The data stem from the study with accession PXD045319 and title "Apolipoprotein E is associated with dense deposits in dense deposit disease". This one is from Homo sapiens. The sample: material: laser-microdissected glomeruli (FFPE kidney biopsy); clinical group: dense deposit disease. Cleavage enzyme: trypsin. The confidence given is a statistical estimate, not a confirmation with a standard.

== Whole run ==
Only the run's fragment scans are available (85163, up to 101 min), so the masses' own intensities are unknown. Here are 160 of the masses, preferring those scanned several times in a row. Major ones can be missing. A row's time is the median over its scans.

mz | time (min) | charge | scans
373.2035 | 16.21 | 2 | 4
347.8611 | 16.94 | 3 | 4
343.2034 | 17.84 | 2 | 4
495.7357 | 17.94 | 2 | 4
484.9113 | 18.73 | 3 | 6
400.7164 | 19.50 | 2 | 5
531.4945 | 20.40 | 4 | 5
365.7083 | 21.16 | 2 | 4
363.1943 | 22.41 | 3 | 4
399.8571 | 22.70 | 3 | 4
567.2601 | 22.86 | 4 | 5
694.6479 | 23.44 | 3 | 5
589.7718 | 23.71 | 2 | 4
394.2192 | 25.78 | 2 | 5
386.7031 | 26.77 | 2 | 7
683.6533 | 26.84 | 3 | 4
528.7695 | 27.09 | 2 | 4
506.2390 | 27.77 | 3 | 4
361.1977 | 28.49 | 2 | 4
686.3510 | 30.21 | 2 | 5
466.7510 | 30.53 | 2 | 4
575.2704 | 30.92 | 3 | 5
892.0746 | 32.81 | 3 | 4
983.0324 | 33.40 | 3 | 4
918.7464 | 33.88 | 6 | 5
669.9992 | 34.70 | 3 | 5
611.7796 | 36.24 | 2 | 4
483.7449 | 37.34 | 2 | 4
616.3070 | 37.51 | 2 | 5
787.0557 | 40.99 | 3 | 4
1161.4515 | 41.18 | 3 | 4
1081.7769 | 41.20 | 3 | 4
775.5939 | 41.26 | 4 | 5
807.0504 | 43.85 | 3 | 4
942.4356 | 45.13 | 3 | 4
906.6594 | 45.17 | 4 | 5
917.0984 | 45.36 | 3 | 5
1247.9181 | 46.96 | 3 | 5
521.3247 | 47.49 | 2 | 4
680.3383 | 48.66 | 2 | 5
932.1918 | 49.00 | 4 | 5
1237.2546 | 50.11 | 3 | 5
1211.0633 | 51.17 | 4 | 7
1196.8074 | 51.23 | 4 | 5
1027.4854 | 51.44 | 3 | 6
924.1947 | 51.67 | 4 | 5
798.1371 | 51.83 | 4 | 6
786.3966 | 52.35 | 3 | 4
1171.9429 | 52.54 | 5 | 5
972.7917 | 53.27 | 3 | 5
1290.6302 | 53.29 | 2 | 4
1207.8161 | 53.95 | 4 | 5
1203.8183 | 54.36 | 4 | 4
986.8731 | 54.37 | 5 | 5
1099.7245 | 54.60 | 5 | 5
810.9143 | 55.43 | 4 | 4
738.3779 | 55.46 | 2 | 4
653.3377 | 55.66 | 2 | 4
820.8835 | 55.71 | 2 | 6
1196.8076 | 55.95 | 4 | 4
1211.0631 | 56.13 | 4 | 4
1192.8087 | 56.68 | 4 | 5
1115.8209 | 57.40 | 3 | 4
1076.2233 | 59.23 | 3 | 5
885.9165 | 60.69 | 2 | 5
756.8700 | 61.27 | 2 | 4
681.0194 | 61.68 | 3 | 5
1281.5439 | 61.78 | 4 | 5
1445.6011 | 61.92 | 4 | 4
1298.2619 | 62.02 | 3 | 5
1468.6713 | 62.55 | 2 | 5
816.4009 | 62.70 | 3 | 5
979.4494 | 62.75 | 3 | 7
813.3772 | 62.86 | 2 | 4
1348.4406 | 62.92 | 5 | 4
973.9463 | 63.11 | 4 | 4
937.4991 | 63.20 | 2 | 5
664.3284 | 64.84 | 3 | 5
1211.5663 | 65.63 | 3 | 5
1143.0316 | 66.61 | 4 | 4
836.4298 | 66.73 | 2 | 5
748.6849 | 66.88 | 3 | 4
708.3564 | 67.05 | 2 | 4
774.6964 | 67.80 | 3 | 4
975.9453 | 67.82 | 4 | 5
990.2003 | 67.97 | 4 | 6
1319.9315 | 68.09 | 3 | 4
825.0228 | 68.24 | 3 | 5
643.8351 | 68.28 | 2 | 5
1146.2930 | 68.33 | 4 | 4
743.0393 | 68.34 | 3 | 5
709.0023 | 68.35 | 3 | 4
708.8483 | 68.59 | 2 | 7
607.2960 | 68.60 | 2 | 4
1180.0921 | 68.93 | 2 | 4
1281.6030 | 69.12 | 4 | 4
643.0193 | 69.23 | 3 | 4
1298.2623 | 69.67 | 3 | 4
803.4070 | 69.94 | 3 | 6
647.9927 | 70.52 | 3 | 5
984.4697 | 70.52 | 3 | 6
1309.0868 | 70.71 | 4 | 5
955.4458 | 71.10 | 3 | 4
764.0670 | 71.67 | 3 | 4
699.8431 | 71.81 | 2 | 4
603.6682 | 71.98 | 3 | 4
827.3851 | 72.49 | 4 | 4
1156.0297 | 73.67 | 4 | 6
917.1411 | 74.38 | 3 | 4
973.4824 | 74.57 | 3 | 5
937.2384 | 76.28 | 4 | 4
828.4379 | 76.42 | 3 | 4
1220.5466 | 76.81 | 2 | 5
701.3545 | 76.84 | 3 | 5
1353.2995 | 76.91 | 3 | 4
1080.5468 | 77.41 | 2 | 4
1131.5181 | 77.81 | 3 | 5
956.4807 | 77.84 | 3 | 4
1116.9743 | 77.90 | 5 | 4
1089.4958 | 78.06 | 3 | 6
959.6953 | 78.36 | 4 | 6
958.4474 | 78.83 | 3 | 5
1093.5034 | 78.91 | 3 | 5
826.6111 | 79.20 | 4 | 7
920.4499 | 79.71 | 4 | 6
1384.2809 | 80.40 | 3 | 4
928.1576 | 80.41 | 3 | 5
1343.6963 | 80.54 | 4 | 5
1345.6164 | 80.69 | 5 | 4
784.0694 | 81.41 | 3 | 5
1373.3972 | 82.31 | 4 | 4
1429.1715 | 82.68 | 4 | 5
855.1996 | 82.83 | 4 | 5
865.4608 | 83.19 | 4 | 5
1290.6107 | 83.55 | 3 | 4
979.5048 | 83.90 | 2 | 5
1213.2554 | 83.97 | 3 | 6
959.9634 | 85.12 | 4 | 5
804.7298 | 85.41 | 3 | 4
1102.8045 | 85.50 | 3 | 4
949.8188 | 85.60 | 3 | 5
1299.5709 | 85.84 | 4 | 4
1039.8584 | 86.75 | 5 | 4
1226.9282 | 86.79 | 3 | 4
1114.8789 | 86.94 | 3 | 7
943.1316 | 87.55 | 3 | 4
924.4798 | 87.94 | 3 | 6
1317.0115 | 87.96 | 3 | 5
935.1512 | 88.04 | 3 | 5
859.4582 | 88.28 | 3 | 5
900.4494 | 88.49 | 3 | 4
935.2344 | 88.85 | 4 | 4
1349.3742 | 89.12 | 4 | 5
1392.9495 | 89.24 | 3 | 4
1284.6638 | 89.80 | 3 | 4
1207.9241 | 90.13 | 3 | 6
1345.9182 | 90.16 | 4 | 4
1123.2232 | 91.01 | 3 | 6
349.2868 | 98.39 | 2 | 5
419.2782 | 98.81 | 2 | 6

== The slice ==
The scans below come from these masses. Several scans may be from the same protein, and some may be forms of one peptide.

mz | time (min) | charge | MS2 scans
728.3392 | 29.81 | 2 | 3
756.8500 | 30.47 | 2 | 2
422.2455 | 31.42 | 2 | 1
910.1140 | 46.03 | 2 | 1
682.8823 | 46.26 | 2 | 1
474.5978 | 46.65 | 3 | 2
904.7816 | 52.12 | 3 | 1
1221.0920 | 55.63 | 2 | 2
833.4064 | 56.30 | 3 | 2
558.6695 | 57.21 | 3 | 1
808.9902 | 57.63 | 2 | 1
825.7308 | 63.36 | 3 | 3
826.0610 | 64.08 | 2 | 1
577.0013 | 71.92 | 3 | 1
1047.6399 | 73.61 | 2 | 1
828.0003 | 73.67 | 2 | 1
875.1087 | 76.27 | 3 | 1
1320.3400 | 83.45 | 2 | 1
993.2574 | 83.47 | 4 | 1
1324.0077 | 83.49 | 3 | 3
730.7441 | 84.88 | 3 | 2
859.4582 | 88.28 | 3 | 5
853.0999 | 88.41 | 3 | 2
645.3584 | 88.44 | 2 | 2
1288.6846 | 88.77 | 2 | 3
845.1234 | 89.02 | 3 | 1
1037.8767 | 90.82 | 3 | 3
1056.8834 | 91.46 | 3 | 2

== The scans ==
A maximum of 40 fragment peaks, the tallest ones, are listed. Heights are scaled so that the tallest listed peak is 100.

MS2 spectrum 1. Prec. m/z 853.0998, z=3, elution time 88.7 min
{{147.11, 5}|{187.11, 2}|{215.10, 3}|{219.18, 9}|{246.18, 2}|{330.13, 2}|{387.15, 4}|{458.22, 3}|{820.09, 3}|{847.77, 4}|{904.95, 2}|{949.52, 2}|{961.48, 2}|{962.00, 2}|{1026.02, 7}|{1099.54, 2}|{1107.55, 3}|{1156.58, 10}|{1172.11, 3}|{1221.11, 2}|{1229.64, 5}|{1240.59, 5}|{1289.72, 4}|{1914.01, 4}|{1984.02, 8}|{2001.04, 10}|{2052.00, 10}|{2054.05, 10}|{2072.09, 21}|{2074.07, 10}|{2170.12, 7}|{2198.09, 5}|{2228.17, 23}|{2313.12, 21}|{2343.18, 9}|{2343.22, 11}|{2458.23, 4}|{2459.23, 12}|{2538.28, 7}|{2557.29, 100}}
Identified fragments: -
Peptide: none found

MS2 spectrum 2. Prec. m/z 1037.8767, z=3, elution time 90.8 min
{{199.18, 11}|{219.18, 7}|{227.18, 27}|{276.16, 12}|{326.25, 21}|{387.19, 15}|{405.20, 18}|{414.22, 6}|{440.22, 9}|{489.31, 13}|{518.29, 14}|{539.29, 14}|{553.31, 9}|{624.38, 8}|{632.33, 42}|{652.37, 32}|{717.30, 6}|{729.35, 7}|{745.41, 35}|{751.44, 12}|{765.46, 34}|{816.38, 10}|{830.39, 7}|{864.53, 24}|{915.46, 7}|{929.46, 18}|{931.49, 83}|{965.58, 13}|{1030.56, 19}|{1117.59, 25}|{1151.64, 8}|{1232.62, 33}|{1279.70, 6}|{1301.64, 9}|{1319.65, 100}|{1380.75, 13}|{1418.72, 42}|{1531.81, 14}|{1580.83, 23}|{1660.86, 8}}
Identified fragments: y2 +EK = 276.16; y3 +E = 405.20; y4 +I = 518.29; y5 +N = 632.33; y6 +L = 745.41; y7 +W = 931.49; y8 +V = 1030.56; y9 +S = 1117.59; y10 +D = 1232.62; y11 +S = 1319.65; y12 +V = 1418.72; y13 +L = 1531.81; y14 +E = 1660.86; b2 +LL = 227.18; b3 +V = 326.25; b4 +Y = 489.31; b5 +Y = 652.37; b6 +I = 765.46; b7 +V = 864.53; b8 +T = 965.58; b10 +GE = 1151.64; b11 +Q = 1279.70; b12 +T = 1380.75; b14 +AE = 1580.83; y3-H2O = 387.19; y11-H2O = 1301.64; a2 = 199.18; a5 = 624.38; WLN internal = 414.22; YYI internal = 440.22; LVYY internal = 539.29
Peptide: LLVYYIVTGEQTAELVSDSVWLNIEEK
Confidence: high, 99%
From: Complement C5 (C5, P01031)

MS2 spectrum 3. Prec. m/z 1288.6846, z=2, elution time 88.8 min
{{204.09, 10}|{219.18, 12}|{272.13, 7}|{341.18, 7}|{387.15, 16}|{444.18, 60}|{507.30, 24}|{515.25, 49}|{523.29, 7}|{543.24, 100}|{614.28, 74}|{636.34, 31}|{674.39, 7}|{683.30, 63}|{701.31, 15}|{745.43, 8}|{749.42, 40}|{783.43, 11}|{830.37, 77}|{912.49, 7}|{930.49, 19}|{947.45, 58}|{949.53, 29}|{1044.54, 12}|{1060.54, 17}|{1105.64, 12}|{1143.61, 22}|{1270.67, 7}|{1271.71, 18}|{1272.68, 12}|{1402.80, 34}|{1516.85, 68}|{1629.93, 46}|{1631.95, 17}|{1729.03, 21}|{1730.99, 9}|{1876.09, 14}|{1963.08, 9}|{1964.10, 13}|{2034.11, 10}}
Identified fragments: y4 = 507.30; y5 +E = 636.34; y6 +L = 749.42; y8 +TV = 949.53; y10 +GV = 1105.64; y13 +LPS = 1402.80; y14 +N = 1516.85; y15 +L = 1629.93; y16 +V = 1729.03; y17 +F = 1876.09; y18 +S = 1963.08; y19 +A = 2034.11; b2 +[+57.0215]-VD = 272.13; b3 +D = 387.15; b4 +G = 444.18; b5 +V = 543.24; b6 +A = 614.28; b7 +S = 701.31; b9 +FV = 947.45; b10 +L = 1060.54; y12-H2O = 1271.71; y12-NH3 = 1272.68; b7-H2O = 683.30; b8-H2O = 830.37; a5 = 515.25; PSGV internal = 341.18
Peptide: [+57.0215]-VDDGVASFVLNLPSGVTVLEFNVK
Confidence: medium, 75%
From: Complement C5 (C5, P01031), if the peptide is right

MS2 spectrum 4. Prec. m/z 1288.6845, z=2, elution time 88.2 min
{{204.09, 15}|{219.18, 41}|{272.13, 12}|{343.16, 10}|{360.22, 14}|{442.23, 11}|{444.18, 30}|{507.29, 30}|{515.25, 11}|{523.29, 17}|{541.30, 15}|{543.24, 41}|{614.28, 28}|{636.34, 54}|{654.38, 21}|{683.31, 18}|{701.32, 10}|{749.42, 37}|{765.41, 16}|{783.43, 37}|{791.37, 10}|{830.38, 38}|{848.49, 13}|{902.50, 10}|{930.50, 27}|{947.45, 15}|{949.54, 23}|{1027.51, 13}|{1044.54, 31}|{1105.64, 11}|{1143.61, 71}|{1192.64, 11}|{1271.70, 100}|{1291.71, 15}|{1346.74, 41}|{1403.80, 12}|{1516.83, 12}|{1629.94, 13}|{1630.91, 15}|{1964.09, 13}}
Identified fragments: y3 +NVK = 360.22; y4 +F = 507.29; y5 +E = 636.34; y6 +L = 749.42; y7 +V = 848.49; y8 +T = 949.54; y10 +GV = 1105.64; y11 +S = 1192.64; y14 +NLP = 1516.83; y15 +L = 1629.94; b2 +[+57.0215]-VD = 272.13; b4 +DG = 444.18; b5 +V = 543.24; b6 +A = 614.28; b7 +S = 701.32; b9 +FV = 947.45; y12-H2O = 1271.70; b7-H2O = 683.31; b8-H2O = 830.38; a5 = 515.25; DGVA internal = 343.16; PSGVT internal = 442.23; PSGVTV internal = 541.30
Peptide: [+57.0215]-VDDGVASFVLNLPSGVTVLEFNVK
Confidence: medium, 75%
From: Complement C5 (C5, P01031), if the peptide is right

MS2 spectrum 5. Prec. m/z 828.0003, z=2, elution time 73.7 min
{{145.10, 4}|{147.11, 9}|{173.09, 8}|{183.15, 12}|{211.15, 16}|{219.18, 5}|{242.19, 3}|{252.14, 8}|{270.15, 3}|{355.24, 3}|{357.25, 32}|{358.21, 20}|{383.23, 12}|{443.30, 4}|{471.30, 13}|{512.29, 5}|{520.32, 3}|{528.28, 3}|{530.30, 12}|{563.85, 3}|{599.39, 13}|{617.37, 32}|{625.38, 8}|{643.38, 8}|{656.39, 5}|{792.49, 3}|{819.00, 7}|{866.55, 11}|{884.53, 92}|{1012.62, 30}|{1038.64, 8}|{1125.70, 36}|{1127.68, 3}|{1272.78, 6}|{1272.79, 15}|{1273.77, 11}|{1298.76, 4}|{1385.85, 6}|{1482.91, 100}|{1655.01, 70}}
Identified fragments: y1 +K = 147.11; y3 +PI = 357.25; y4 +Y = 520.32; y5 +P = 617.37; y8 +PGI = 884.53; y9 +K = 1012.62; y10 +L = 1125.70; y11 +F = 1272.78; y12 +L = 1385.85; y13 +P = 1482.91; y14++ +T = 792.49; b2 +AT = 173.09; b3 +P = 270.15; b4 +L = 383.23; b5 +F = 530.30; b6 +L = 643.38; b10 = 1038.64; b12 +PY = 1298.76; y2-H2O = 242.19; b3-H2O = 252.14; b5-H2O = 512.29; b6-H2O = 625.38; a2 = 145.10; a4 = 355.24; parent-H2O++ = 819.00; parent = 1655.01; PL-CO internal = 183.15; PL internal = 211.15; PLF internal = 358.21; PLFL internal = 471.30; PGIPY internal = 528.28
Peptide: ATPLFLKPGIPYPIK
Confidence: high, 99%
From: Complement C5 (C5, P01031)

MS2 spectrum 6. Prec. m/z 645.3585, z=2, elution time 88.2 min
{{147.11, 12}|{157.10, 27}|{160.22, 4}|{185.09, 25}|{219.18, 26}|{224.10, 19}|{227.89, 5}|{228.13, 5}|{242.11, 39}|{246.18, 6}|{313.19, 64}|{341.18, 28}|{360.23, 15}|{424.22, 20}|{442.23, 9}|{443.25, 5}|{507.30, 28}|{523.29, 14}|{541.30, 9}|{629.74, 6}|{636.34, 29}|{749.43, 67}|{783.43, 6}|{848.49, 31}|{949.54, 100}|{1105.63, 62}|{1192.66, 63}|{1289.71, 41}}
Identified fragments: y1 +K = 147.11; y2 +V = 246.18; y3 +N = 360.23; y4 +F = 507.30; y5 +E = 636.34; y6 +L = 749.43; y7 +V = 848.49; y8 +T = 949.54; y10 +GV = 1105.63; y11 +S = 1192.66; b2 +PS = 185.09; b3 +G = 242.11; b4 +V = 341.18; b5 +T = 442.23; b6 +V = 541.30; b8 +LE = 783.43; b3-H2O = 224.10; b5-H2O = 424.22; b6-H2O = 523.29; a2 = 157.10; a4 = 313.19; parent = 1289.71; TVLE internal = 443.25
Peptide: PSGVTVLEFNVK
Confidence: high, 99%
From: Complement C5 (C5, P01031)

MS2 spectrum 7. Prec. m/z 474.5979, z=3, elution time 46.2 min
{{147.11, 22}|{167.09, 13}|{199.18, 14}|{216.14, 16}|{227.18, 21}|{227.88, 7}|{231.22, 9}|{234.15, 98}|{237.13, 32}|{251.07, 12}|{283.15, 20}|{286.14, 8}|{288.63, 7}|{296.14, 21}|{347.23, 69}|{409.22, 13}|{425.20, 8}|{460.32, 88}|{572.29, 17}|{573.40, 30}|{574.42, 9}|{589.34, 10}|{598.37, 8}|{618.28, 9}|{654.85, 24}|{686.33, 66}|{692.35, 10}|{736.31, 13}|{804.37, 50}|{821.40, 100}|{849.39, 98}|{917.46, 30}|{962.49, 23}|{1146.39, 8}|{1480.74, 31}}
Identified fragments: y1 +K = 147.11; y2 +S = 234.15; y3 +L = 347.23; y4 +I = 460.32; y5 +L = 573.40; y10++ = 654.85; b3 +ITH[+57.0215] = 409.22; b4 +Y = 572.29; b5 +N = 686.33; b6 +Y = 849.39; b6++ = 425.20; b7 +L = 962.49; y2-H2O = 216.14; a6 = 821.40; LI-CO internal = 199.18; LI internal = 227.18; TH[+57.0215] internal = 296.14
Peptide: ITH[+57.0215]YNYLILSK
Confidence: low, 50%
Next best: [+57.0215]-ITHYNYLILSK, very low, 25%
The fragments leave the site open.
From: Complement C5 (C5, P01031), if the peptide is right

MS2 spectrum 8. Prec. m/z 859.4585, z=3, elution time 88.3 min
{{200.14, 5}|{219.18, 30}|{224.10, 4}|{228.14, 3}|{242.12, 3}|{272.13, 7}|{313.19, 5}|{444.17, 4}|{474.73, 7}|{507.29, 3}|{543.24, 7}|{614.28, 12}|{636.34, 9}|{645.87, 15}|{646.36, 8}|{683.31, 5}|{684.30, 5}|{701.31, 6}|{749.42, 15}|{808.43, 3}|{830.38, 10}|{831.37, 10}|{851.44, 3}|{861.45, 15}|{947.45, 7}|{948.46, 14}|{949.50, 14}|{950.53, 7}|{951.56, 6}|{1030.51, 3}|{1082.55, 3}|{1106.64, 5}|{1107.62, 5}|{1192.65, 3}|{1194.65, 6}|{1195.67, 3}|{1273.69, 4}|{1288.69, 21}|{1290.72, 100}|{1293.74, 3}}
Identified fragments: y4 = 507.29; y5 +E = 636.34; y6 +L = 749.42; y11 = 1192.65; b2 +[+57.0215]-VD = 272.13; b4 +DG = 444.17; b5 +V = 543.24; b6 +A = 614.28; b7 +S = 701.31; b9 +FV = 947.45; b7-H2O = 683.31; b8-H2O = 830.38; parent++ = 1288.69; PSG-H2O internal = 224.10; GVA internal = 228.14; PSG internal = 242.12
Peptide: [+57.0215]-VDDGVASFVLNLPSGVTVLEFNVK
Confidence: low, 40%
From: Complement C5 (C5, P01031), if the peptide is right

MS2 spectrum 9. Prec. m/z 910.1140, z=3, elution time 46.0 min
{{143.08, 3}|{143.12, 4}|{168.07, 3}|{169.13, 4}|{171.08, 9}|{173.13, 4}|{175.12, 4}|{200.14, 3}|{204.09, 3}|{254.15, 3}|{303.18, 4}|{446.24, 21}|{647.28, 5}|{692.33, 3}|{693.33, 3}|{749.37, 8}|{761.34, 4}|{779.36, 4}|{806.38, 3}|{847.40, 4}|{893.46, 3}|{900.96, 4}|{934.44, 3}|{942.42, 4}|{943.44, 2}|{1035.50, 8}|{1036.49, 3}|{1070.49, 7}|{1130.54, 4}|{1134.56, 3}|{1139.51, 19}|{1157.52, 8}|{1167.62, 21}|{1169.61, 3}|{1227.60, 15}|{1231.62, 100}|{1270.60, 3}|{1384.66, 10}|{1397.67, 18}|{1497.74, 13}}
Identified fragments: y1 +R = 175.12; y4 +PSS = 446.24; y7 +NM[+15.9949]V = 806.38; y8 +Q = 934.44; y9 +T = 1035.50; y10 +V = 1134.56; y11 +P = 1231.62; b6 = 692.33; b7 +S = 779.36; b8 +Y = 942.42; b9 +Q = 1070.49; b10 +S = 1157.52; b11 +I = 1270.60; b12 +N = 1384.66; b13 +I = 1497.74; b13++ = 749.37; y11-CH4SO = 1167.62; b2-H2O = 254.15; b7-H2O = 761.34; b10-H2O = 1139.51
Peptide: EK[+14.0157]FSDASYQSINIPVTQNM[+15.9949]VPSSR
Confidence: medium, 70%
Next best: E[+14.0157]KFSDASYQSINIPVTQNM[+15.9949]VPSSR, very low, 15%
The fragments leave the site open.
From: Complement C5 (C5, P01031)

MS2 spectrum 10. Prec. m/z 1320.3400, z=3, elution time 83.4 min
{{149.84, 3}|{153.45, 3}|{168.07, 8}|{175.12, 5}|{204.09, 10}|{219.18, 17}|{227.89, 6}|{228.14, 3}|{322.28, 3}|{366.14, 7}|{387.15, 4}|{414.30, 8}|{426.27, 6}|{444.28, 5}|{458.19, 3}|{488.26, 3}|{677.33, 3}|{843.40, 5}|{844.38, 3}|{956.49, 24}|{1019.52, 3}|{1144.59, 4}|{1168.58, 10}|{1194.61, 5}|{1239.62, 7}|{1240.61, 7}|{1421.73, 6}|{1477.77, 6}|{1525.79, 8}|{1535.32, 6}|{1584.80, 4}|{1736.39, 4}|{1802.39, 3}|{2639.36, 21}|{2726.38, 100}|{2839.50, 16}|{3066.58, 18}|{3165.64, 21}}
Identified fragments: y1 +R = 175.12; y4 +NQA = 488.26; y7 +PEE = 843.40; y8 +L = 956.49; y10 +PD = 1168.58; y11 +A = 1239.62; y25 = 2726.38; y26 +L = 2839.50; y28 +LN = 3066.58; y29 +V = 3165.64; b4 = 387.15; LN internal = 228.14
Peptide: VDDGVASFVLNLPSGVTVLEFNVKTDAPDLPEENQAR selected as M+3
Confidence: fairly high, 85%
From: Complement C5 (C5, P01031)

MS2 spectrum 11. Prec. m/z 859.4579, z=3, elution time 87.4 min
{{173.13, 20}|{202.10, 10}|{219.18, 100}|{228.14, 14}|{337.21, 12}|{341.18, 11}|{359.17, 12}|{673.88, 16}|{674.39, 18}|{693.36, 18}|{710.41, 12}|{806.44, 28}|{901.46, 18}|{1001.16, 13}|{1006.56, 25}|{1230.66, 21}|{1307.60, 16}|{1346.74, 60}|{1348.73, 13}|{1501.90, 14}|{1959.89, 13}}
Identified fragments: y5 = 693.36; y6 +L = 806.44; y8 +TV = 1006.56; y12 = 1346.74; y12++ = 673.88; b12 = 1230.66; GVA internal = 228.14
Peptide: VDDGVASFVLNLPSGVTVLE[+57.0215]FNVK
Confidence: very low, 30%
Next best: VDDGVASFVLNLPSGVTVLEFNVK[+57.0215], very low, 10%
The fragments leave the site open.
From: Complement C5 (C5, P01031), if the peptide is right

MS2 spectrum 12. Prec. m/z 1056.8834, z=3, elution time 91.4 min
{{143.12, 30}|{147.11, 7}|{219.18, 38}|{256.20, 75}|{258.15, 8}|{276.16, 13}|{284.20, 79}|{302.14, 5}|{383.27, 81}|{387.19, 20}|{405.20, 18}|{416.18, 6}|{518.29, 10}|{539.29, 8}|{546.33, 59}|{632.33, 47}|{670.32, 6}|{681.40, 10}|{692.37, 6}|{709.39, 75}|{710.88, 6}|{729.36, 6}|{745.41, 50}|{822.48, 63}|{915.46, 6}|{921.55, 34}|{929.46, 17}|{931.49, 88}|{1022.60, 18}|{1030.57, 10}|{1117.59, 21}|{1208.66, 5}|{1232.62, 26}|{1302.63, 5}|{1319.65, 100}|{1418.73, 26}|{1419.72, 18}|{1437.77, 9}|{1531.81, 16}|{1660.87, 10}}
Relative to scan 2, the neutral mass is about 57.02 Da heavier. Shared peaks include that scan's y6, y7, y8, y9, y10, y11, y12 and y13. Moved by the same mass: that scan's b2 to 284.20, b3 to 383.27, b4 to 546.33, b5 to 709.39, b6 to 822.48.
Identified fragments: y1 +K = 147.11; y2 +E = 276.16; y3 +E = 405.20; y4 +I = 518.29; y5 +N = 632.33; y6 +L = 745.41; y7 +W = 931.49; y8 +V = 1030.57; y9 +S = 1117.59; y10 +D = 1232.62; y11 +S = 1319.65; y12 +V = 1418.73; y13 +L = 1531.81; b2 +[+57.0215]-LL = 284.20; b3 +V = 383.27; b4 +Y = 546.33; b5 +Y = 709.39; b6 +I = 822.48; b7 +V = 921.55; b8 +T = 1022.60; b10 +GE = 1208.66; b12 +QT = 1437.77; y2-H2O = 258.15; y3-H2O = 387.19; y11-NH3 = 1302.63; a1 = 143.12; a2 = 256.20; a5 = 681.40; TAE internal = 302.14; TGEQ internal = 416.18; LVYY internal = 539.29
Peptide: [+57.0215]-LLVYYIVTGEQTAELVSDSVWLNIEEK
Confidence: medium, 75%
From: Complement C5 (C5, P01031), if the peptide is right

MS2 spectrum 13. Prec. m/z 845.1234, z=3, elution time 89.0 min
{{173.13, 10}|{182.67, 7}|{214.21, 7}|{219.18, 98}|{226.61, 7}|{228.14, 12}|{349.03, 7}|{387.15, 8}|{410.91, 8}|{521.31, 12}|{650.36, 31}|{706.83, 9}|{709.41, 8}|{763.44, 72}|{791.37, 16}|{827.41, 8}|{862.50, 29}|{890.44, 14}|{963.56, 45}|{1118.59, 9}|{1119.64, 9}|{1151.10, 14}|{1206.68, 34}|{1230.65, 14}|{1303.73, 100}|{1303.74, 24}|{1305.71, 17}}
Identified fragments: y4 = 521.31; y5 +E = 650.36; y6 +L = 763.44; y7 +V = 862.50; y8 +T = 963.56; y10 +GV = 1119.64; y11 +S = 1206.68; y12 +P = 1303.73; b4 = 387.15; b8 = 791.37; b9 +V = 890.44; b12 +LNL = 1230.65; LN internal = 228.14
Peptide: VDDGVASFVLNLPSGVTVLEFNVK[+14.0157]
Confidence: very low, 30%
From: Complement C5 (C5, P01031), if the peptide is right

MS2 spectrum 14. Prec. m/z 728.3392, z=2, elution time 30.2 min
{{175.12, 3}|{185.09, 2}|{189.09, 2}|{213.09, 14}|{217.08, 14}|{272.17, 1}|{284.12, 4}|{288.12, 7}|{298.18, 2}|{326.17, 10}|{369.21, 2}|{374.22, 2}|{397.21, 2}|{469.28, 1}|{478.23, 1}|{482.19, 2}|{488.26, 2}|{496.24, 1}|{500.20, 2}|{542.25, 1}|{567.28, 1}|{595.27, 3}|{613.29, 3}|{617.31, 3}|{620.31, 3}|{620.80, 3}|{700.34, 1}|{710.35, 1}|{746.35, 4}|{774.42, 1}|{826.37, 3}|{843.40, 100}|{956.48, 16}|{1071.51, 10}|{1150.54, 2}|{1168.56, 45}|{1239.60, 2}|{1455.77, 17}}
Identified fragments: y1 +R = 175.12; y3 +QA = 374.22; y4 +N = 488.26; y5 +E = 617.31; y6 +E = 746.35; y7 +P = 843.40; y8 +L = 956.48; y9 +D = 1071.51; y10 +P = 1168.56; y11 +A = 1239.60; y11++ = 620.31; b2 +TD = 217.08; b3 +A = 288.12; b5 +PD = 500.20; b6 +L = 613.29; y7-NH3 = 826.37; b5-H2O = 482.19; b6-H2O = 595.27; a2 = 189.09; PD-CO internal = 185.09; PD internal = 213.09; DAP internal = 284.12; PDL internal = 326.17; APDL internal = 397.21
Peptide: TDAPDLPEENQAR
Confidence: high, 99%
From: Complement C5 (C5, P01031)

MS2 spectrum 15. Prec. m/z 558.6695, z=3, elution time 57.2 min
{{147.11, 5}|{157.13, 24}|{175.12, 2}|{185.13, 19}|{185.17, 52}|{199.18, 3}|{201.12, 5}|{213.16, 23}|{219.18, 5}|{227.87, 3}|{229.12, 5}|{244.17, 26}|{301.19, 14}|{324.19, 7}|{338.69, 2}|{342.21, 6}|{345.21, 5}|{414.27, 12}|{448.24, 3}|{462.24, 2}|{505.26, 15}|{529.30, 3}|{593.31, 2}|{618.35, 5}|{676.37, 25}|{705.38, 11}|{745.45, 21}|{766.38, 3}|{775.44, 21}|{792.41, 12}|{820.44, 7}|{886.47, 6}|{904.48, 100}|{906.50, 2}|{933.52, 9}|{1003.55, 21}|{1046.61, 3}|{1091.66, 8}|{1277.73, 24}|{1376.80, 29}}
Identified fragments: y1 +K = 147.11; y2 +P = 244.17; y3 +T = 345.21; y9 = 1091.66; y11 +GE = 1277.73; y12 +V = 1376.80; y13++ +L = 745.45; b2 +AL = 185.13; a2 = 157.13
Peptide: ALLVGEH[+57.0215]LNIIVTPK
Confidence: medium, 65%
From: Complement C5 (C5, P01031), if the peptide is right

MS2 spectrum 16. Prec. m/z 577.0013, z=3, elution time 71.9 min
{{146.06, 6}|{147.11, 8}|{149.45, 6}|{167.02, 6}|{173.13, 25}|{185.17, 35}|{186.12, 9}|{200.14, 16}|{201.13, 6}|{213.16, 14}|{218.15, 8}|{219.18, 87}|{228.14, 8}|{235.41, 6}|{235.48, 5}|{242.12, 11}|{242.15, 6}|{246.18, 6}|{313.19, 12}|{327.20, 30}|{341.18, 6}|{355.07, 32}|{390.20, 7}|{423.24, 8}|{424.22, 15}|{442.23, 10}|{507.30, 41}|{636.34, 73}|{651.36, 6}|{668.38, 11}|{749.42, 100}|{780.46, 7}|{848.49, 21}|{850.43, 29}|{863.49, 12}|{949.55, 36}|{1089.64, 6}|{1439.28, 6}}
Relative to scan 6, the neutral mass is about 439.28 Da heavier. Recurring here: that scan's y1, y2, y4, y5, y6, y7 and y8. Moved by the same mass: that scan's b4 to 780.46 (b8 here).
Identified fragments: y1 +K = 147.11; y2 +V = 246.18; y4 +FN = 507.30; y5 +E = 636.34; y6 +L = 749.42; y7 +V = 848.49; y8 +T = 949.55; b2 +VL = 213.16; b3 +N = 327.20; b8 = 780.46; b9-H2O = 863.49; a2 = 185.17; VT-CO internal = 173.13; LN-CO internal = 200.14; VT internal = 201.13; LN internal = 228.14; PSG internal = 242.12; PSGVT internal = 442.23
Peptide: VLNLPSGVTVLEFNVK
Confidence: high, 99%
From: Complement C5 (C5, P01031)

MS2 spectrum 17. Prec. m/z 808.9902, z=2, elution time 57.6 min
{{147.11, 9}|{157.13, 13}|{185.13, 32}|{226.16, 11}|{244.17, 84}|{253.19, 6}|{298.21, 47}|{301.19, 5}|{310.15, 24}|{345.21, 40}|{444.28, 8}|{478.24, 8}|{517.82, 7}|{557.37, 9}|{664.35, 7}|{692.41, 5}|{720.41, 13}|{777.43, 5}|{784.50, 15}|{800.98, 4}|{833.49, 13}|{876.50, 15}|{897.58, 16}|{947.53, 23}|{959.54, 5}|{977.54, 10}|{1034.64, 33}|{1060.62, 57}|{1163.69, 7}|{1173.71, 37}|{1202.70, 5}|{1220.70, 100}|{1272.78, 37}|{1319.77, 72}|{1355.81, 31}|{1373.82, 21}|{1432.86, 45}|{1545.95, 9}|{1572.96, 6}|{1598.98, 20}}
Identified fragments: y1 +K = 147.11; y2 +P = 244.17; y3 +T = 345.21; y4 +V = 444.28; y5 +I = 557.37; y7 +NI = 784.50; y8 +L = 897.58; y9 +H = 1034.64; y9++ = 517.82; y10 +E = 1163.69; y11 +G = 1220.70; y12 +V = 1319.77; y13 +L = 1432.86; y14 +L = 1545.95; b2 +AL = 185.13; b3 +L = 298.21; b7 = 720.41; b8 +L = 833.49; b9 +N = 947.53; b10 +I = 1060.62; b11 +I = 1173.71; b12 +V = 1272.78; b13 +T = 1373.82; y2-H2O = 226.16; y11-H2O = 1202.70; b13-H2O = 1355.81; a2 = 157.13; a7 = 692.41
Peptide: ALLVGEHLNIIVTPK
Confidence: high, 99%
From: Complement C5 (C5, P01031)

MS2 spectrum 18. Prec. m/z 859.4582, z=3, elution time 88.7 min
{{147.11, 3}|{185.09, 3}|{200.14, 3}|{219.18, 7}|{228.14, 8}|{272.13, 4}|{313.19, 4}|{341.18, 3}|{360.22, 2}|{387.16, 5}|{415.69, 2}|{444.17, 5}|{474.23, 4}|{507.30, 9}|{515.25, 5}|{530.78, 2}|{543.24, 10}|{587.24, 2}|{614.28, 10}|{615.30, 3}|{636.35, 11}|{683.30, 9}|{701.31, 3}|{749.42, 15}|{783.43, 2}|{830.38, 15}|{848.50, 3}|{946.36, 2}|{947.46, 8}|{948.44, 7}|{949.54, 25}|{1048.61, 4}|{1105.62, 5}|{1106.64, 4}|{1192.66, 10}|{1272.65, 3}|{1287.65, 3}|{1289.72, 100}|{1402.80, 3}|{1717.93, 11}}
Against scan 16, this peptide measures about 847.37 Da heavier. Shared peaks include scan 16's y1, y4, y5, y6, y7 and y8.
Identified fragments: y1 +K = 147.11; y3 +NV = 360.22; y4 +F = 507.30; y5 +E = 636.35; y6 +L = 749.42; y7 +V = 848.50; y8 +T = 949.54; y9 +V = 1048.61; y10 +G = 1105.62; y11 +S = 1192.66; y12 +P = 1289.72; y13 +L = 1402.80; b2 +[+57.0215]-VD = 272.13; b3 +D = 387.16; b4 +G = 444.17; b5 +V = 543.24; b6 +A = 614.28; b7 +S = 701.31; b9 +FV = 947.46; b12 +LNL = 1287.65; b7-H2O = 683.30; b8-H2O = 830.38; a5 = 515.25; PS internal = 185.09; LN-CO internal = 200.14; LN internal = 228.14; PSGV internal = 341.18
Peptide: [+57.0215]-VDDGVASFVLNLPSGVTVLEFNVK
Confidence: medium, 70%
From: Complement C5 (C5, P01031), if the peptide is right

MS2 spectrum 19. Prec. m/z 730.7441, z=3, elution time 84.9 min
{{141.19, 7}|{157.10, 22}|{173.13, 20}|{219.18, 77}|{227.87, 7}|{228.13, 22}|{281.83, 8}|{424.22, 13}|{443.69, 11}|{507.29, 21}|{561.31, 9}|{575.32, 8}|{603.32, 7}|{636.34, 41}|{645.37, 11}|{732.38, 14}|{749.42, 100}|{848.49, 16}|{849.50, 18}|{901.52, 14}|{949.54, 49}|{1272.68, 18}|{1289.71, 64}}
Compared with scan 16, this peptide measures about 461.23 Da heavier. Recurring here: scan 16's y4, y5, y6, y7 and y8.
Identified fragments: y4 = 507.29; y5 +E = 636.34; y6 +L = 749.42; y7 +V = 848.49; y8 +T = 949.54; y12 = 1289.71; y12++ = 645.37; b2 +GV = 157.10; b3 +A = 228.13; b6 +SFV = 561.31; b9 +LNL = 901.52; y12-NH3 = 1272.68; y7 M+1 = 849.50
Peptide: GVASFVLNLPSGVTVLEFNVK
Confidence: fairly high, 90%
From: Complement C5 (C5, P01031)

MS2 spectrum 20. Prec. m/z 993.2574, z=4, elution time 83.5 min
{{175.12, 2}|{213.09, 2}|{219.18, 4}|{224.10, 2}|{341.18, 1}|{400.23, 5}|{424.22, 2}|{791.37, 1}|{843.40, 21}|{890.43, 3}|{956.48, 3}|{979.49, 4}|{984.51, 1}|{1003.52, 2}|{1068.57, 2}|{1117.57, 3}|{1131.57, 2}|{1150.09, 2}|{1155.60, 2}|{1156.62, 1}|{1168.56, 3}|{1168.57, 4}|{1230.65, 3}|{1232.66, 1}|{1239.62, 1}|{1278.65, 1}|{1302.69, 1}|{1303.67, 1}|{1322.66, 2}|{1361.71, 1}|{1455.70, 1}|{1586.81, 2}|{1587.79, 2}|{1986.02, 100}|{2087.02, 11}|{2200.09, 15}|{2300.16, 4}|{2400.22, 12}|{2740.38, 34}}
Identified fragments: y1 +R = 175.12; y7 = 843.40; y8 +L = 956.48; y10 +PD = 1168.56; y11 +A = 1239.62; y13 +TD = 1455.70; y17++ = 979.49; y18 +E = 2087.02; y19 +L = 2200.09; y20++ +V = 1150.09; y21 +T = 2400.22; y23++ +GV = 1278.65; y25 +PS = 2740.38; b8 = 791.37; b9 +V = 890.43; b10 +L = 1003.52; b11 +N = 1117.57; b12 +L = 1230.65; y25-H2O++ = 1361.71; PD internal = 213.09; PSGV internal = 341.18
Peptide: VDDGVASFVLNLPSGVTVLEFNVK[+14.0157]TDAPDLPEENQAR
Confidence: very low, 35%
From: Complement C5 (C5, P01031), if the peptide is right

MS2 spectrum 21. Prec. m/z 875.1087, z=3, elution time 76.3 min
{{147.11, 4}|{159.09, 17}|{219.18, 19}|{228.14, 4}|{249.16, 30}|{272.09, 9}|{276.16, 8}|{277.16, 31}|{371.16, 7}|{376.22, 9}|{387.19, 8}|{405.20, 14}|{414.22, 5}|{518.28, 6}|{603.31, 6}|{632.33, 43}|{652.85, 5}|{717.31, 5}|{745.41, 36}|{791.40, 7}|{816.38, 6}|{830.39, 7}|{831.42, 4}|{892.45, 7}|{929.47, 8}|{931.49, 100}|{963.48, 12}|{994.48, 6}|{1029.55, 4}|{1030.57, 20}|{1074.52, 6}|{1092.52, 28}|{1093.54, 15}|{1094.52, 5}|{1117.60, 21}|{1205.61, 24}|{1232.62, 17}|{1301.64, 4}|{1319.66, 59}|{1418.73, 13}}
Against scan 2, this peptide measures about 488.30 Da lighter. The peaks in common include that scan's y5, y6, y7, y8, y9, y10, y11 and y12. Moved by the same mass: scan 2's b6 to 277.16 (b2 here), b7 to 376.22 (b3 here), b11 to 791.40 (b7 here), b12 to 892.45 (b8 here), b14 to 1092.52 (b10 here).
Identified fragments: y1 +K = 147.11; y2 +E = 276.16; y3 +E = 405.20; y4 +I = 518.28; y5 +N = 632.33; y6 +L = 745.41; y7 +W = 931.49; y8 +V = 1030.57; y9 +S = 1117.60; y10 +D = 1232.62; y11 +S = 1319.66; y12 +V = 1418.73; b2 +YI = 277.16; b3 +V = 376.22; b7 = 791.40; b8 +T = 892.45; b9 +A = 963.48; b10 +E = 1092.52; b11 +L = 1205.61; y3-H2O = 387.19; y11-H2O = 1301.64; b10-H2O = 1074.52; a2 = 249.16; LN internal = 228.14; WLN internal = 414.22; imm W = 159.09
Peptide: YIVTGEQTAELVSDSVWLNIEEK
Confidence: high, 99%
From: Complement C5 (C5, P01031)

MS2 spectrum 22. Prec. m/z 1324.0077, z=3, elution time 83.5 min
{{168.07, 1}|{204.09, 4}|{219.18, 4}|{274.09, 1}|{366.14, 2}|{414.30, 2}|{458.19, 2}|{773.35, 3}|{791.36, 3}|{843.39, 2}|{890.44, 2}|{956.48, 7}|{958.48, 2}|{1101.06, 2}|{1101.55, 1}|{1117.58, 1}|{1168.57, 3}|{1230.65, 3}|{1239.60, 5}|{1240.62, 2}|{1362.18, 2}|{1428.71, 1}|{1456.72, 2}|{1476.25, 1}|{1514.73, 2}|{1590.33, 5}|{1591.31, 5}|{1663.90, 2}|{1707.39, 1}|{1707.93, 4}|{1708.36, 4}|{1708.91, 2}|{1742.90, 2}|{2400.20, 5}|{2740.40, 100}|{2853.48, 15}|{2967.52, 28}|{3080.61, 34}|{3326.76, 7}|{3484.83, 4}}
Identified fragments: y7 = 843.39; y8 +L = 956.48; y10 +PD = 1168.57; y11 +A = 1239.60; y21 = 2400.20; y25 = 2740.40; y26 +L = 2853.48; y27 +N = 2967.52; y28 +L = 3080.61; y29++ +V = 1590.33; y30 +F = 3326.76; y30++ = 1663.90; y31++ +S = 1707.39; y32 +A = 3484.83; y32++ = 1742.90; b8 = 791.36; b9 +V = 890.44; b11 +LN = 1117.58; b12 +L = 1230.65; y25-NH3++ = 1362.18; b8-H2O = 773.35
Peptide: VDDGVASFVLNLPSGVTVLEFNVK[+14.0157]TDAPDLPEENQAR
Confidence: very low, 30%
Next best: VDDGVASFVLNLPSGVTVLE[+14.0157]FNVKTDAPDLPEENQAR, very low, 5%
The fragments leave the site open.
From: Complement C5 (C5, P01031), if the peptide is right

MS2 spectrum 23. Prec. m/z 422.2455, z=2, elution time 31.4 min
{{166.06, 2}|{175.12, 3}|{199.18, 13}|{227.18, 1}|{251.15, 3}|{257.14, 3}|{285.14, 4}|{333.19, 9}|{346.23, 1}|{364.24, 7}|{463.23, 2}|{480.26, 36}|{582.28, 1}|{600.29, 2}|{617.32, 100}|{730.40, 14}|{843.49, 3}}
Identified fragments: y1 +R = 175.12; y3 +GT = 333.19; y4 +F = 480.26; y5 +H = 617.32; y6 +I = 730.40; b2 +II = 227.18; b3 +H = 364.24; y4-NH3 = 463.23; y5-NH3 = 600.29; b3-H2O = 346.23; a2 = 199.18; parent = 843.49; IH internal = 251.15; HF-CO internal = 257.14; HF internal = 285.14
Peptide: IIHFGTR
Confidence: high, 99%
From: Complement C5 (C5, P01031)

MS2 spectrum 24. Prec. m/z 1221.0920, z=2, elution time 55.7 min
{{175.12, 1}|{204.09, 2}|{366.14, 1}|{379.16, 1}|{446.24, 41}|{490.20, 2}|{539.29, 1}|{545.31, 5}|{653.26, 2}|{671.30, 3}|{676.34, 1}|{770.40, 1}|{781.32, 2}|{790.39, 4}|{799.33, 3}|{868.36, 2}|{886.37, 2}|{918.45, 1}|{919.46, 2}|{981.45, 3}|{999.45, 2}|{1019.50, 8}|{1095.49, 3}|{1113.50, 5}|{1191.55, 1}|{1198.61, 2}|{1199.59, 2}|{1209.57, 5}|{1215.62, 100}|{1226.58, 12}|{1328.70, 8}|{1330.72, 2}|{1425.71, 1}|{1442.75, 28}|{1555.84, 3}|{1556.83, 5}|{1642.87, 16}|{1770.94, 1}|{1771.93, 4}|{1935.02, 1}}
Identified fragments: y1 +R = 175.12; y4 +PSS = 446.24; y5 +V = 545.31; y6 +M = 676.34; y7 +N = 790.39; y8 +Q = 918.45; y9 +T = 1019.50; y11 +PV = 1215.62; y12 +I = 1328.70; y13 +N = 1442.75; y14 +I = 1555.84; y15 +S = 1642.87; y16 +Q = 1770.94; b7 = 799.33; b8 +S = 886.37; b9 +I = 999.45; b10 +N = 1113.50; b11 +I = 1226.58; y11-NH3 = 1198.61; y13-NH3 = 1425.71; b5-H2O = 490.20; b6-H2O = 653.26; b7-H2O = 781.32; b8-H2O = 868.36; b9-H2O = 981.45; b10-H2O = 1095.49; b11-NH3 = 1209.57; SYQ internal = 379.16
Peptide: FSDASYQSINIPVTQNMVPSSR
Confidence: high, 99%
From: Complement C5 (C5, P01031)

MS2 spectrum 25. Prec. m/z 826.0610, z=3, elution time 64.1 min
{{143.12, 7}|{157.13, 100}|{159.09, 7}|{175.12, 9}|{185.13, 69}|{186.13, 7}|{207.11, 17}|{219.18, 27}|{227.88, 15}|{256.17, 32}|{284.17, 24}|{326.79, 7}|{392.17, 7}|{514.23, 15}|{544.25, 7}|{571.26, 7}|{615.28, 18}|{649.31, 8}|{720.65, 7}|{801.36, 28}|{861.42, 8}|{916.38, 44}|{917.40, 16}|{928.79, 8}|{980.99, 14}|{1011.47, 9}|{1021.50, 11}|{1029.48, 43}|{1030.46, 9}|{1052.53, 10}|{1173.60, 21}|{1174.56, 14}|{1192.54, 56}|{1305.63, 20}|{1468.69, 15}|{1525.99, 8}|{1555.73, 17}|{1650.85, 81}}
Identified fragments: y2 +HK = 284.17; y4 +DN[+0.9840] = 514.23; y5 +T = 615.28; y6 +W = 801.36; y7 +D = 916.38; y8 +I = 1029.48; y9 +Y = 1192.54; y10 +L = 1305.63; y11 +Y = 1468.69; y12 +S = 1555.73; b2 +AI = 185.13; b3 +A = 256.17; y8-H2O = 1011.47; a2 = 157.13; imm W = 159.09
Peptide: AIAYSSLSQSYLYIDWTDN[+0.9840]HK
Confidence: high, 98%
From: Complement C5 (C5, P01031)

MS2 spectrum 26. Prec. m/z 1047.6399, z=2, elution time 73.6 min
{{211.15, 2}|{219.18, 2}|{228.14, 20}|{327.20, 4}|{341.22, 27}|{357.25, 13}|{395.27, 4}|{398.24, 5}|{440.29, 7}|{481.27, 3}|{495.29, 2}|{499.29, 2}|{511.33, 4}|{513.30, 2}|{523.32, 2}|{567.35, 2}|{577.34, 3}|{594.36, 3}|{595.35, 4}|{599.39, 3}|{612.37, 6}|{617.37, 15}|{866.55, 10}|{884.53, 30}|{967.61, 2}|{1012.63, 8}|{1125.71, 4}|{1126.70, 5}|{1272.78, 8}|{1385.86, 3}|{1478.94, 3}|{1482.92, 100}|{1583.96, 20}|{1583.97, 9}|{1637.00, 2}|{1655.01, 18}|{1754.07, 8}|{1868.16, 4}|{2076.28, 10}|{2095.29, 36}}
Compared with scan 5, this peptide measures about 439.28 Da heavier. Shared peaks include that scan's y3, y5, y8, y9, y10, y11, y12 and y13. Moved by the same mass: that scan's b2 to 612.37 (b6 here).
Identified fragments: y3 +PIK = 357.25; y5 +PY = 617.37; y8 +PGI = 884.53; y9 +K = 1012.63; y10 +L = 1125.71; y11 +F = 1272.78; y12 +L = 1385.86; y13 +P = 1482.92; y14 +T = 1583.96; y15 +A = 1655.01; y16 +V = 1754.07; b2 +LN = 228.14; b3 +L = 341.22; b4 +V = 440.29; b5 +A = 511.33; b6 +T = 612.37; y15-H2O = 1637.00; b6-H2O = 594.36; b6-NH3 = 595.35; PL internal = 211.15; NLV internal = 327.20; NLVA internal = 398.24; PLFLK internal = 599.39
Peptide: LNLVATPLFLKPGIPYPIK
Confidence: high, 99%
From: Complement C5 (C5, P01031)

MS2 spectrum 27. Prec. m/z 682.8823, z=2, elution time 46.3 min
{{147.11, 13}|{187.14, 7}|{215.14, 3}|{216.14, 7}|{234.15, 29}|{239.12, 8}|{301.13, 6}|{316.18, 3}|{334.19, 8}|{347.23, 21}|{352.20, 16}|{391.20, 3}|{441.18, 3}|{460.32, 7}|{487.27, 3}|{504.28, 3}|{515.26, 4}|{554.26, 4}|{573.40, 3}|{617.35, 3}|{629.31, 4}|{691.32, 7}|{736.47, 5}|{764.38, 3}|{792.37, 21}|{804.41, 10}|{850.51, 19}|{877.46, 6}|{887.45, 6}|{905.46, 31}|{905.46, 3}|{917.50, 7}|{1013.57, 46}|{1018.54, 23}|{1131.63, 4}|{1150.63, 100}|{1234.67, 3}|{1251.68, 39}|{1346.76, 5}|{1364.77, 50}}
Identified fragments: y1 +K = 147.11; y2 +S = 234.15; y3 +L = 347.23; y4 +I = 460.32; y5 +L = 573.40; y6 +Y = 736.47; y7 +N = 850.51; y8 +Y = 1013.57; y9 +H = 1150.63; y10 +T = 1251.68; b2 +IT = 215.14; b3 +H = 352.20; b4 +Y = 515.26; b5 +N = 629.31; b6 +Y = 792.37; b7 +L = 905.46; b8 +I = 1018.54; b9 +L = 1131.63; y2-H2O = 216.14; b3-H2O = 334.19; b7-H2O = 887.45; a2 = 187.14; a4 = 487.27; a6 = 764.38; a7 = 877.46; parent = 1364.77; TH internal = 239.12; HY internal = 301.13; NYL internal = 391.20; YNY internal = 441.18; NYLI internal = 504.28; YNYL internal = 554.26
Peptide: ITHYNYLILSK
Confidence: high, 99%
From: Complement C5 (C5, P01031)

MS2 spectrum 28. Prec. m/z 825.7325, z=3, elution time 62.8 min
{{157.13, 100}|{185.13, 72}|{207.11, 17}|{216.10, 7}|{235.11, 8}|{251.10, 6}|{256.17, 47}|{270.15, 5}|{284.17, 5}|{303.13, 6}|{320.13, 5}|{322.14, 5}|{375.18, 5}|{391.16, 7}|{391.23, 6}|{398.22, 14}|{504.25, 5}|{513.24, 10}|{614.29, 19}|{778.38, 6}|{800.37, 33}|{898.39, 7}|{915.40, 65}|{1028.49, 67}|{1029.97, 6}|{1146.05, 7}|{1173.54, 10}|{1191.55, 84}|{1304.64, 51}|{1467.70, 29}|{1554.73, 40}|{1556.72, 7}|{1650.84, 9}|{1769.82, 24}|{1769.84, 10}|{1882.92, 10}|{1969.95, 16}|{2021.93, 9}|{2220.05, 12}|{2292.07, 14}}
Relative to scan 25, this peptide measures about 0.99 Da lighter. The peaks in common include scan 25's b2, b3 and y2. Moved by the same mass: scan 25's y4 to 513.24, y5 to 614.29, y6 to 800.37, y7 to 915.40, y8 to 1028.49.
Identified fragments: y2 +HK = 284.17; y3 +N = 398.22; y4 +D = 513.24; y5 +T = 614.29; y6 +W = 800.37; y7 +D = 915.40; y8 +I = 1028.49; y9 +Y = 1191.55; y10 +L = 1304.64; y11 +Y = 1467.70; y12 +S = 1554.73; y14 +SQ = 1769.82; y15 +L = 1882.92; y16 +S = 1969.95; y18 +YS = 2220.05; y19++ +A = 1146.05; b2 +AI = 185.13; b3 +A = 256.17; y9-H2O = 1173.54; a2 = 157.13; AY-CO internal = 207.11; SQ internal = 216.10; AY internal = 235.11; YS internal = 251.10; SQS internal = 303.13; AYS internal = 322.14
Peptide: AIAYSSLSQSYLYIDWTDNHK
Confidence: high, 99%
From: Complement C5 (C5, P01031)

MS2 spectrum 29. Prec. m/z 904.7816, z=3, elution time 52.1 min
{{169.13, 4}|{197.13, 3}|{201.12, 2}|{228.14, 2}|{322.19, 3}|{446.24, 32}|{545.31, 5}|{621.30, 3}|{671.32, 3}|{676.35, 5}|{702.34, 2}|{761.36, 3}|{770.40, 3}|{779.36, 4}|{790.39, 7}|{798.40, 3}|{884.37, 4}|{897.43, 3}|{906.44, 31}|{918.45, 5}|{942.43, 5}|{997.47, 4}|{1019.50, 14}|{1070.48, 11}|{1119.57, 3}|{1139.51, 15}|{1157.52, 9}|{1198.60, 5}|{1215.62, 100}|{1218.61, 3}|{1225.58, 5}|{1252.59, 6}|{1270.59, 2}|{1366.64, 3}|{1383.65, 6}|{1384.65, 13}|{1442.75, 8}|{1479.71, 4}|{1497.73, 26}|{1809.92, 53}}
Relative to scan 24, the neutral mass is about 271.15 Da heavier. Shared peaks include scan 24's y4, y5, y6, y7, y8, y9, y11 and y13. Moved by the same mass: that scan's b7 to 1070.48 (b9 here), b8 to 1157.52 (b10 here), b9 to 1270.59 (b11 here), b10 to 1384.65 (b12 here), b11 to 1497.73 (b13 here).
Identified fragments: y4 = 446.24; y5 +V = 545.31; y6 +M = 676.35; y7 +N = 790.39; y8 +Q = 918.45; y9 +T = 1019.50; y11 +PV = 1215.62; y13 +NI = 1442.75; b5 = 621.30; b7 +AS = 779.36; b8 +Y = 942.43; b9 +Q = 1070.48; b10 +S = 1157.52; b11 +I = 1270.59; b12 +N = 1384.65; b13 +I = 1497.73; y11-NH3 = 1198.60; b7-H2O = 761.36; b10-H2O = 1139.51; b11-H2O = 1252.59; b12-H2O = 1366.64; b13-H2O = 1479.71; PV-CO internal = 169.13; PV internal = 197.13; SI internal = 201.12; IN internal = 228.14
Peptide: EK[+14.0157]FSDASYQSINIPVTQNMVPSSR
Confidence: medium, 65%
Next best: E[+14.0157]KFSDASYQSINIPVTQNMVPSSR, very low, 15%; EKFSD[+14.0157]ASYQSINIPVTQNMVPSSR, very low, 10%
The fragments leave the site open.
From: Complement C5 (C5, P01031)

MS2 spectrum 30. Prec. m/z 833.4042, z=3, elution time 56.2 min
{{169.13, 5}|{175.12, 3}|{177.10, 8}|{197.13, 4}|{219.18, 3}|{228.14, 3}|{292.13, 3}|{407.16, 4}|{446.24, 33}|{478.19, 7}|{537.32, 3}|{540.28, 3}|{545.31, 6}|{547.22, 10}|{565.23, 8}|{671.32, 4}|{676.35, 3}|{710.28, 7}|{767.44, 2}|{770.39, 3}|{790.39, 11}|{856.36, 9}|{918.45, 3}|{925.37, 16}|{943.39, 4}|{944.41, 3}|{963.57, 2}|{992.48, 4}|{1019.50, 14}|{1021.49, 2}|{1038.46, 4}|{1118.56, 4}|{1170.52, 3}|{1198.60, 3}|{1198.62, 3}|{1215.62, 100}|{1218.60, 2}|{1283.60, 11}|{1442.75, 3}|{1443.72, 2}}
Compared with scan 24, the neutral mass is about 57.02 Da heavier. Shared peaks include scan 24's y4, y5, y6, y7, y8, y9, y11 and y13. Moved by the same mass: that scan's b7 to 856.36, b8 to 943.39, b10 to 1170.52, b11 to 1283.60.
Identified fragments: y1 +R = 175.12; y4 +PSS = 446.24; y5 +V = 545.31; y6 +M = 676.35; y7 +N = 790.39; y8 +Q = 918.45; y9 +T = 1019.50; y10 +V = 1118.56; y11 +P = 1215.62; y13 +NI = 1442.75; b2 +[+57.0215]-FS = 292.13; b3 +D = 407.16; b4 +A = 478.19; b5 +S = 565.23; b7 +YQ = 856.36; b8 +S = 943.39; b10 +IN = 1170.52; b11 +I = 1283.60; y11-NH3 = 1198.60; b5-H2O = 547.22; b6-H2O = 710.28; b8-H2O = 925.37; b9-H2O = 1038.46; a1 = 177.10; PV-CO internal = 169.13; PV internal = 197.13; IN internal = 228.14; PVTQN internal = 540.28; PVTQNM internal = 671.32
Peptide: [+57.0215]-FSDASYQSINIPVTQNMVPSSR
Confidence: medium, 70%
From: Complement C5 (C5, P01031), if the peptide is right

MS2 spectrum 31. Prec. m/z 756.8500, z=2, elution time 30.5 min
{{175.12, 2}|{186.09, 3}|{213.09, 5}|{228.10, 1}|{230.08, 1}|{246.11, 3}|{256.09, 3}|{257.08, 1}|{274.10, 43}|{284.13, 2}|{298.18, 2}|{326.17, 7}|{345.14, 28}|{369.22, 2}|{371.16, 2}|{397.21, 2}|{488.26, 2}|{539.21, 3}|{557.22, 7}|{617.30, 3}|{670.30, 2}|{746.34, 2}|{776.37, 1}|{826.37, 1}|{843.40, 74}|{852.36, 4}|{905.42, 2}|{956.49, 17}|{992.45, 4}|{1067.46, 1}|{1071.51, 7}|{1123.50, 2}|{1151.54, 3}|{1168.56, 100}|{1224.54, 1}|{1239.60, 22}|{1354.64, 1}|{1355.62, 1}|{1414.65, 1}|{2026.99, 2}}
Against scan 14, the neutral mass is about 57.02 Da heavier. The peaks in common include scan 14's y4, y5, y6, y7, y8, y9, y10 and y11. Moved by the same mass: that scan's b2 to 274.10, b3 to 345.14, b5 to 557.22, b6 to 670.30.
Identified fragments: y1 +R = 175.12; y4 +NQA = 488.26; y5 +E = 617.30; y6 +E = 746.34; y7 +P = 843.40; y8 +L = 956.49; y9 +D = 1071.51; y10 +P = 1168.56; y11 +A = 1239.60; y12 +D = 1354.64; b2 +[+57.0215]-TD = 274.10; b3 +A = 345.14; b5 +PD = 557.22; b6 +L = 670.30; y7-NH3 = 826.37; y10-NH3 = 1151.54; b2-H2O = 256.09; b5-H2O = 539.21; a2 = 246.11; PD internal = 213.09; DAP internal = 284.13; PDL internal = 326.17; APDL internal = 397.21
Peptide: [+57.0215]-TDAPDLPEENQAR
Confidence: fairly high, 85%
From: Complement C5 (C5, P01031)

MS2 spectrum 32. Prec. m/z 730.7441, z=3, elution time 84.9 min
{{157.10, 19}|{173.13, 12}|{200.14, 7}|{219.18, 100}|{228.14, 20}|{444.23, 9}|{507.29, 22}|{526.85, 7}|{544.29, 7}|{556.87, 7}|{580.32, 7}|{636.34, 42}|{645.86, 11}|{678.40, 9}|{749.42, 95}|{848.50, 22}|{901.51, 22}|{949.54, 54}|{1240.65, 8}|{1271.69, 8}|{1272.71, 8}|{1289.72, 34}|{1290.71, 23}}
Same precursor as scan 19 and at about the same time. The peaks in common include that scan's b3, b9, y4, y5, y6, y7, y8 and y12.
Identified fragments: y4 = 507.29; y5 +E = 636.34; y6 +L = 749.42; y7 +V = 848.50; y8 +T = 949.54; y12 = 1289.72; b2 +GV = 157.10; b3 +A = 228.14; b9 = 901.51; y12-H2O = 1271.69; b5-H2O = 444.23; a3 = 200.14
Peptide: GVASFVLNLPSGVTVLEFNVK
Confidence: fairly high, 90%
From: Complement C5 (C5, P01031)

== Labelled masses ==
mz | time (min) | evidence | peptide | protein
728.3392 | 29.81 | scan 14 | TDAPDLPEENQAR | C5
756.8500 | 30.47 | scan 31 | [+57.0215]-TDAPDLPEENQAR | C5
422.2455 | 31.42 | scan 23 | IIHFGTR | C5
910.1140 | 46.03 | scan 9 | EK[+14.0157]FSDASYQSINIPVTQNM[+15.9949]VPSSR (site uncertain) | C5
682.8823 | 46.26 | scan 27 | ITHYNYLILSK | C5
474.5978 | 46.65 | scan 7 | ITH[+57.0215]YNYLILSK (only a guess) | C5, if the peptide is right
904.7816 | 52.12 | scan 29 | EK[+14.0157]FSDASYQSINIPVTQNMVPSSR (site uncertain) | C5
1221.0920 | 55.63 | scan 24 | FSDASYQSINIPVTQNMVPSSR | C5
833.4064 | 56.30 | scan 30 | [+57.0215]-FSDASYQSINIPVTQNMVPSSR (uncertain) | C5, if the peptide is right
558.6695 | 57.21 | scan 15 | ALLVGEH[+57.0215]LNIIVTPK (uncertain) | C5, if the peptide is right
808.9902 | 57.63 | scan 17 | ALLVGEHLNIIVTPK | C5
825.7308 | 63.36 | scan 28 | AIAYSSLSQSYLYIDWTDNHK | C5
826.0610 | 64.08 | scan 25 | AIAYSSLSQSYLYIDWTDN[+0.9840]HK | C5
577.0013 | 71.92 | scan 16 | VLNLPSGVTVLEFNVK | C5
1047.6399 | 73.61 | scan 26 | LNLVATPLFLKPGIPYPIK | C5
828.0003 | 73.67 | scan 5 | ATPLFLKPGIPYPIK | C5
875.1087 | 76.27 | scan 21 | YIVTGEQTAELVSDSVWLNIEEK | C5
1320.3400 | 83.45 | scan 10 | VDDGVASFVLNLPSGVTVLEFNVKTDAPDLPEENQAR selected as M+3 | C5
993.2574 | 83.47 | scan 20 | VDDGVASFVLNLPSGVTVLEFNVK[+14.0157]TDAPDLPEENQAR (only a guess) | C5, if the peptide is right
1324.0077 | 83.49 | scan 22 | VDDGVASFVLNLPSGVTVLEFNVK[+14.0157]TDAPDLPEENQAR (only a guess) | C5, if the peptide is right
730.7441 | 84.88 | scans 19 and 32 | GVASFVLNLPSGVTVLEFNVK | C5
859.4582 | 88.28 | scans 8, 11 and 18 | [+57.0215]-VDDGVASFVLNLPSGVTVLEFNVK (uncertain) | C5, if the peptide is right
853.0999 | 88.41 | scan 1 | no label | -
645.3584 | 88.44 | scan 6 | PSGVTVLEFNVK | C5
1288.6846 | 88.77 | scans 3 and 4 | [+57.0215]-VDDGVASFVLNLPSGVTVLEFNVK (uncertain) | C5, if the peptide is right
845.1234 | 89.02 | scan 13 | VDDGVASFVLNLPSGVTVLEFNVK[+14.0157] (only a guess) | C5, if the peptide is right
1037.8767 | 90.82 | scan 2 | LLVYYIVTGEQTAELVSDSVWLNIEEK | C5
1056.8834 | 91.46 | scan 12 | [+57.0215]-LLVYYIVTGEQTAELVSDSVWLNIEEK (uncertain) | C5, if the peptide is right

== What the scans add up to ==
- Scans 2, 5, 6, 9, 10, 14, 16, 17, 19, 21, 23, 24, 25, 26, 27, 28, 29, 31 and 32: 15 peptides of Complement C5 (C5, P01031). These scans cover residues 354-372, 413-449, 454-489, 496-506 and 509-566 of its 1676 residues. Scans 3, 4, 7, 8, 11, 12, 13, 15, 18, 20, 22 and 30 may belong here too.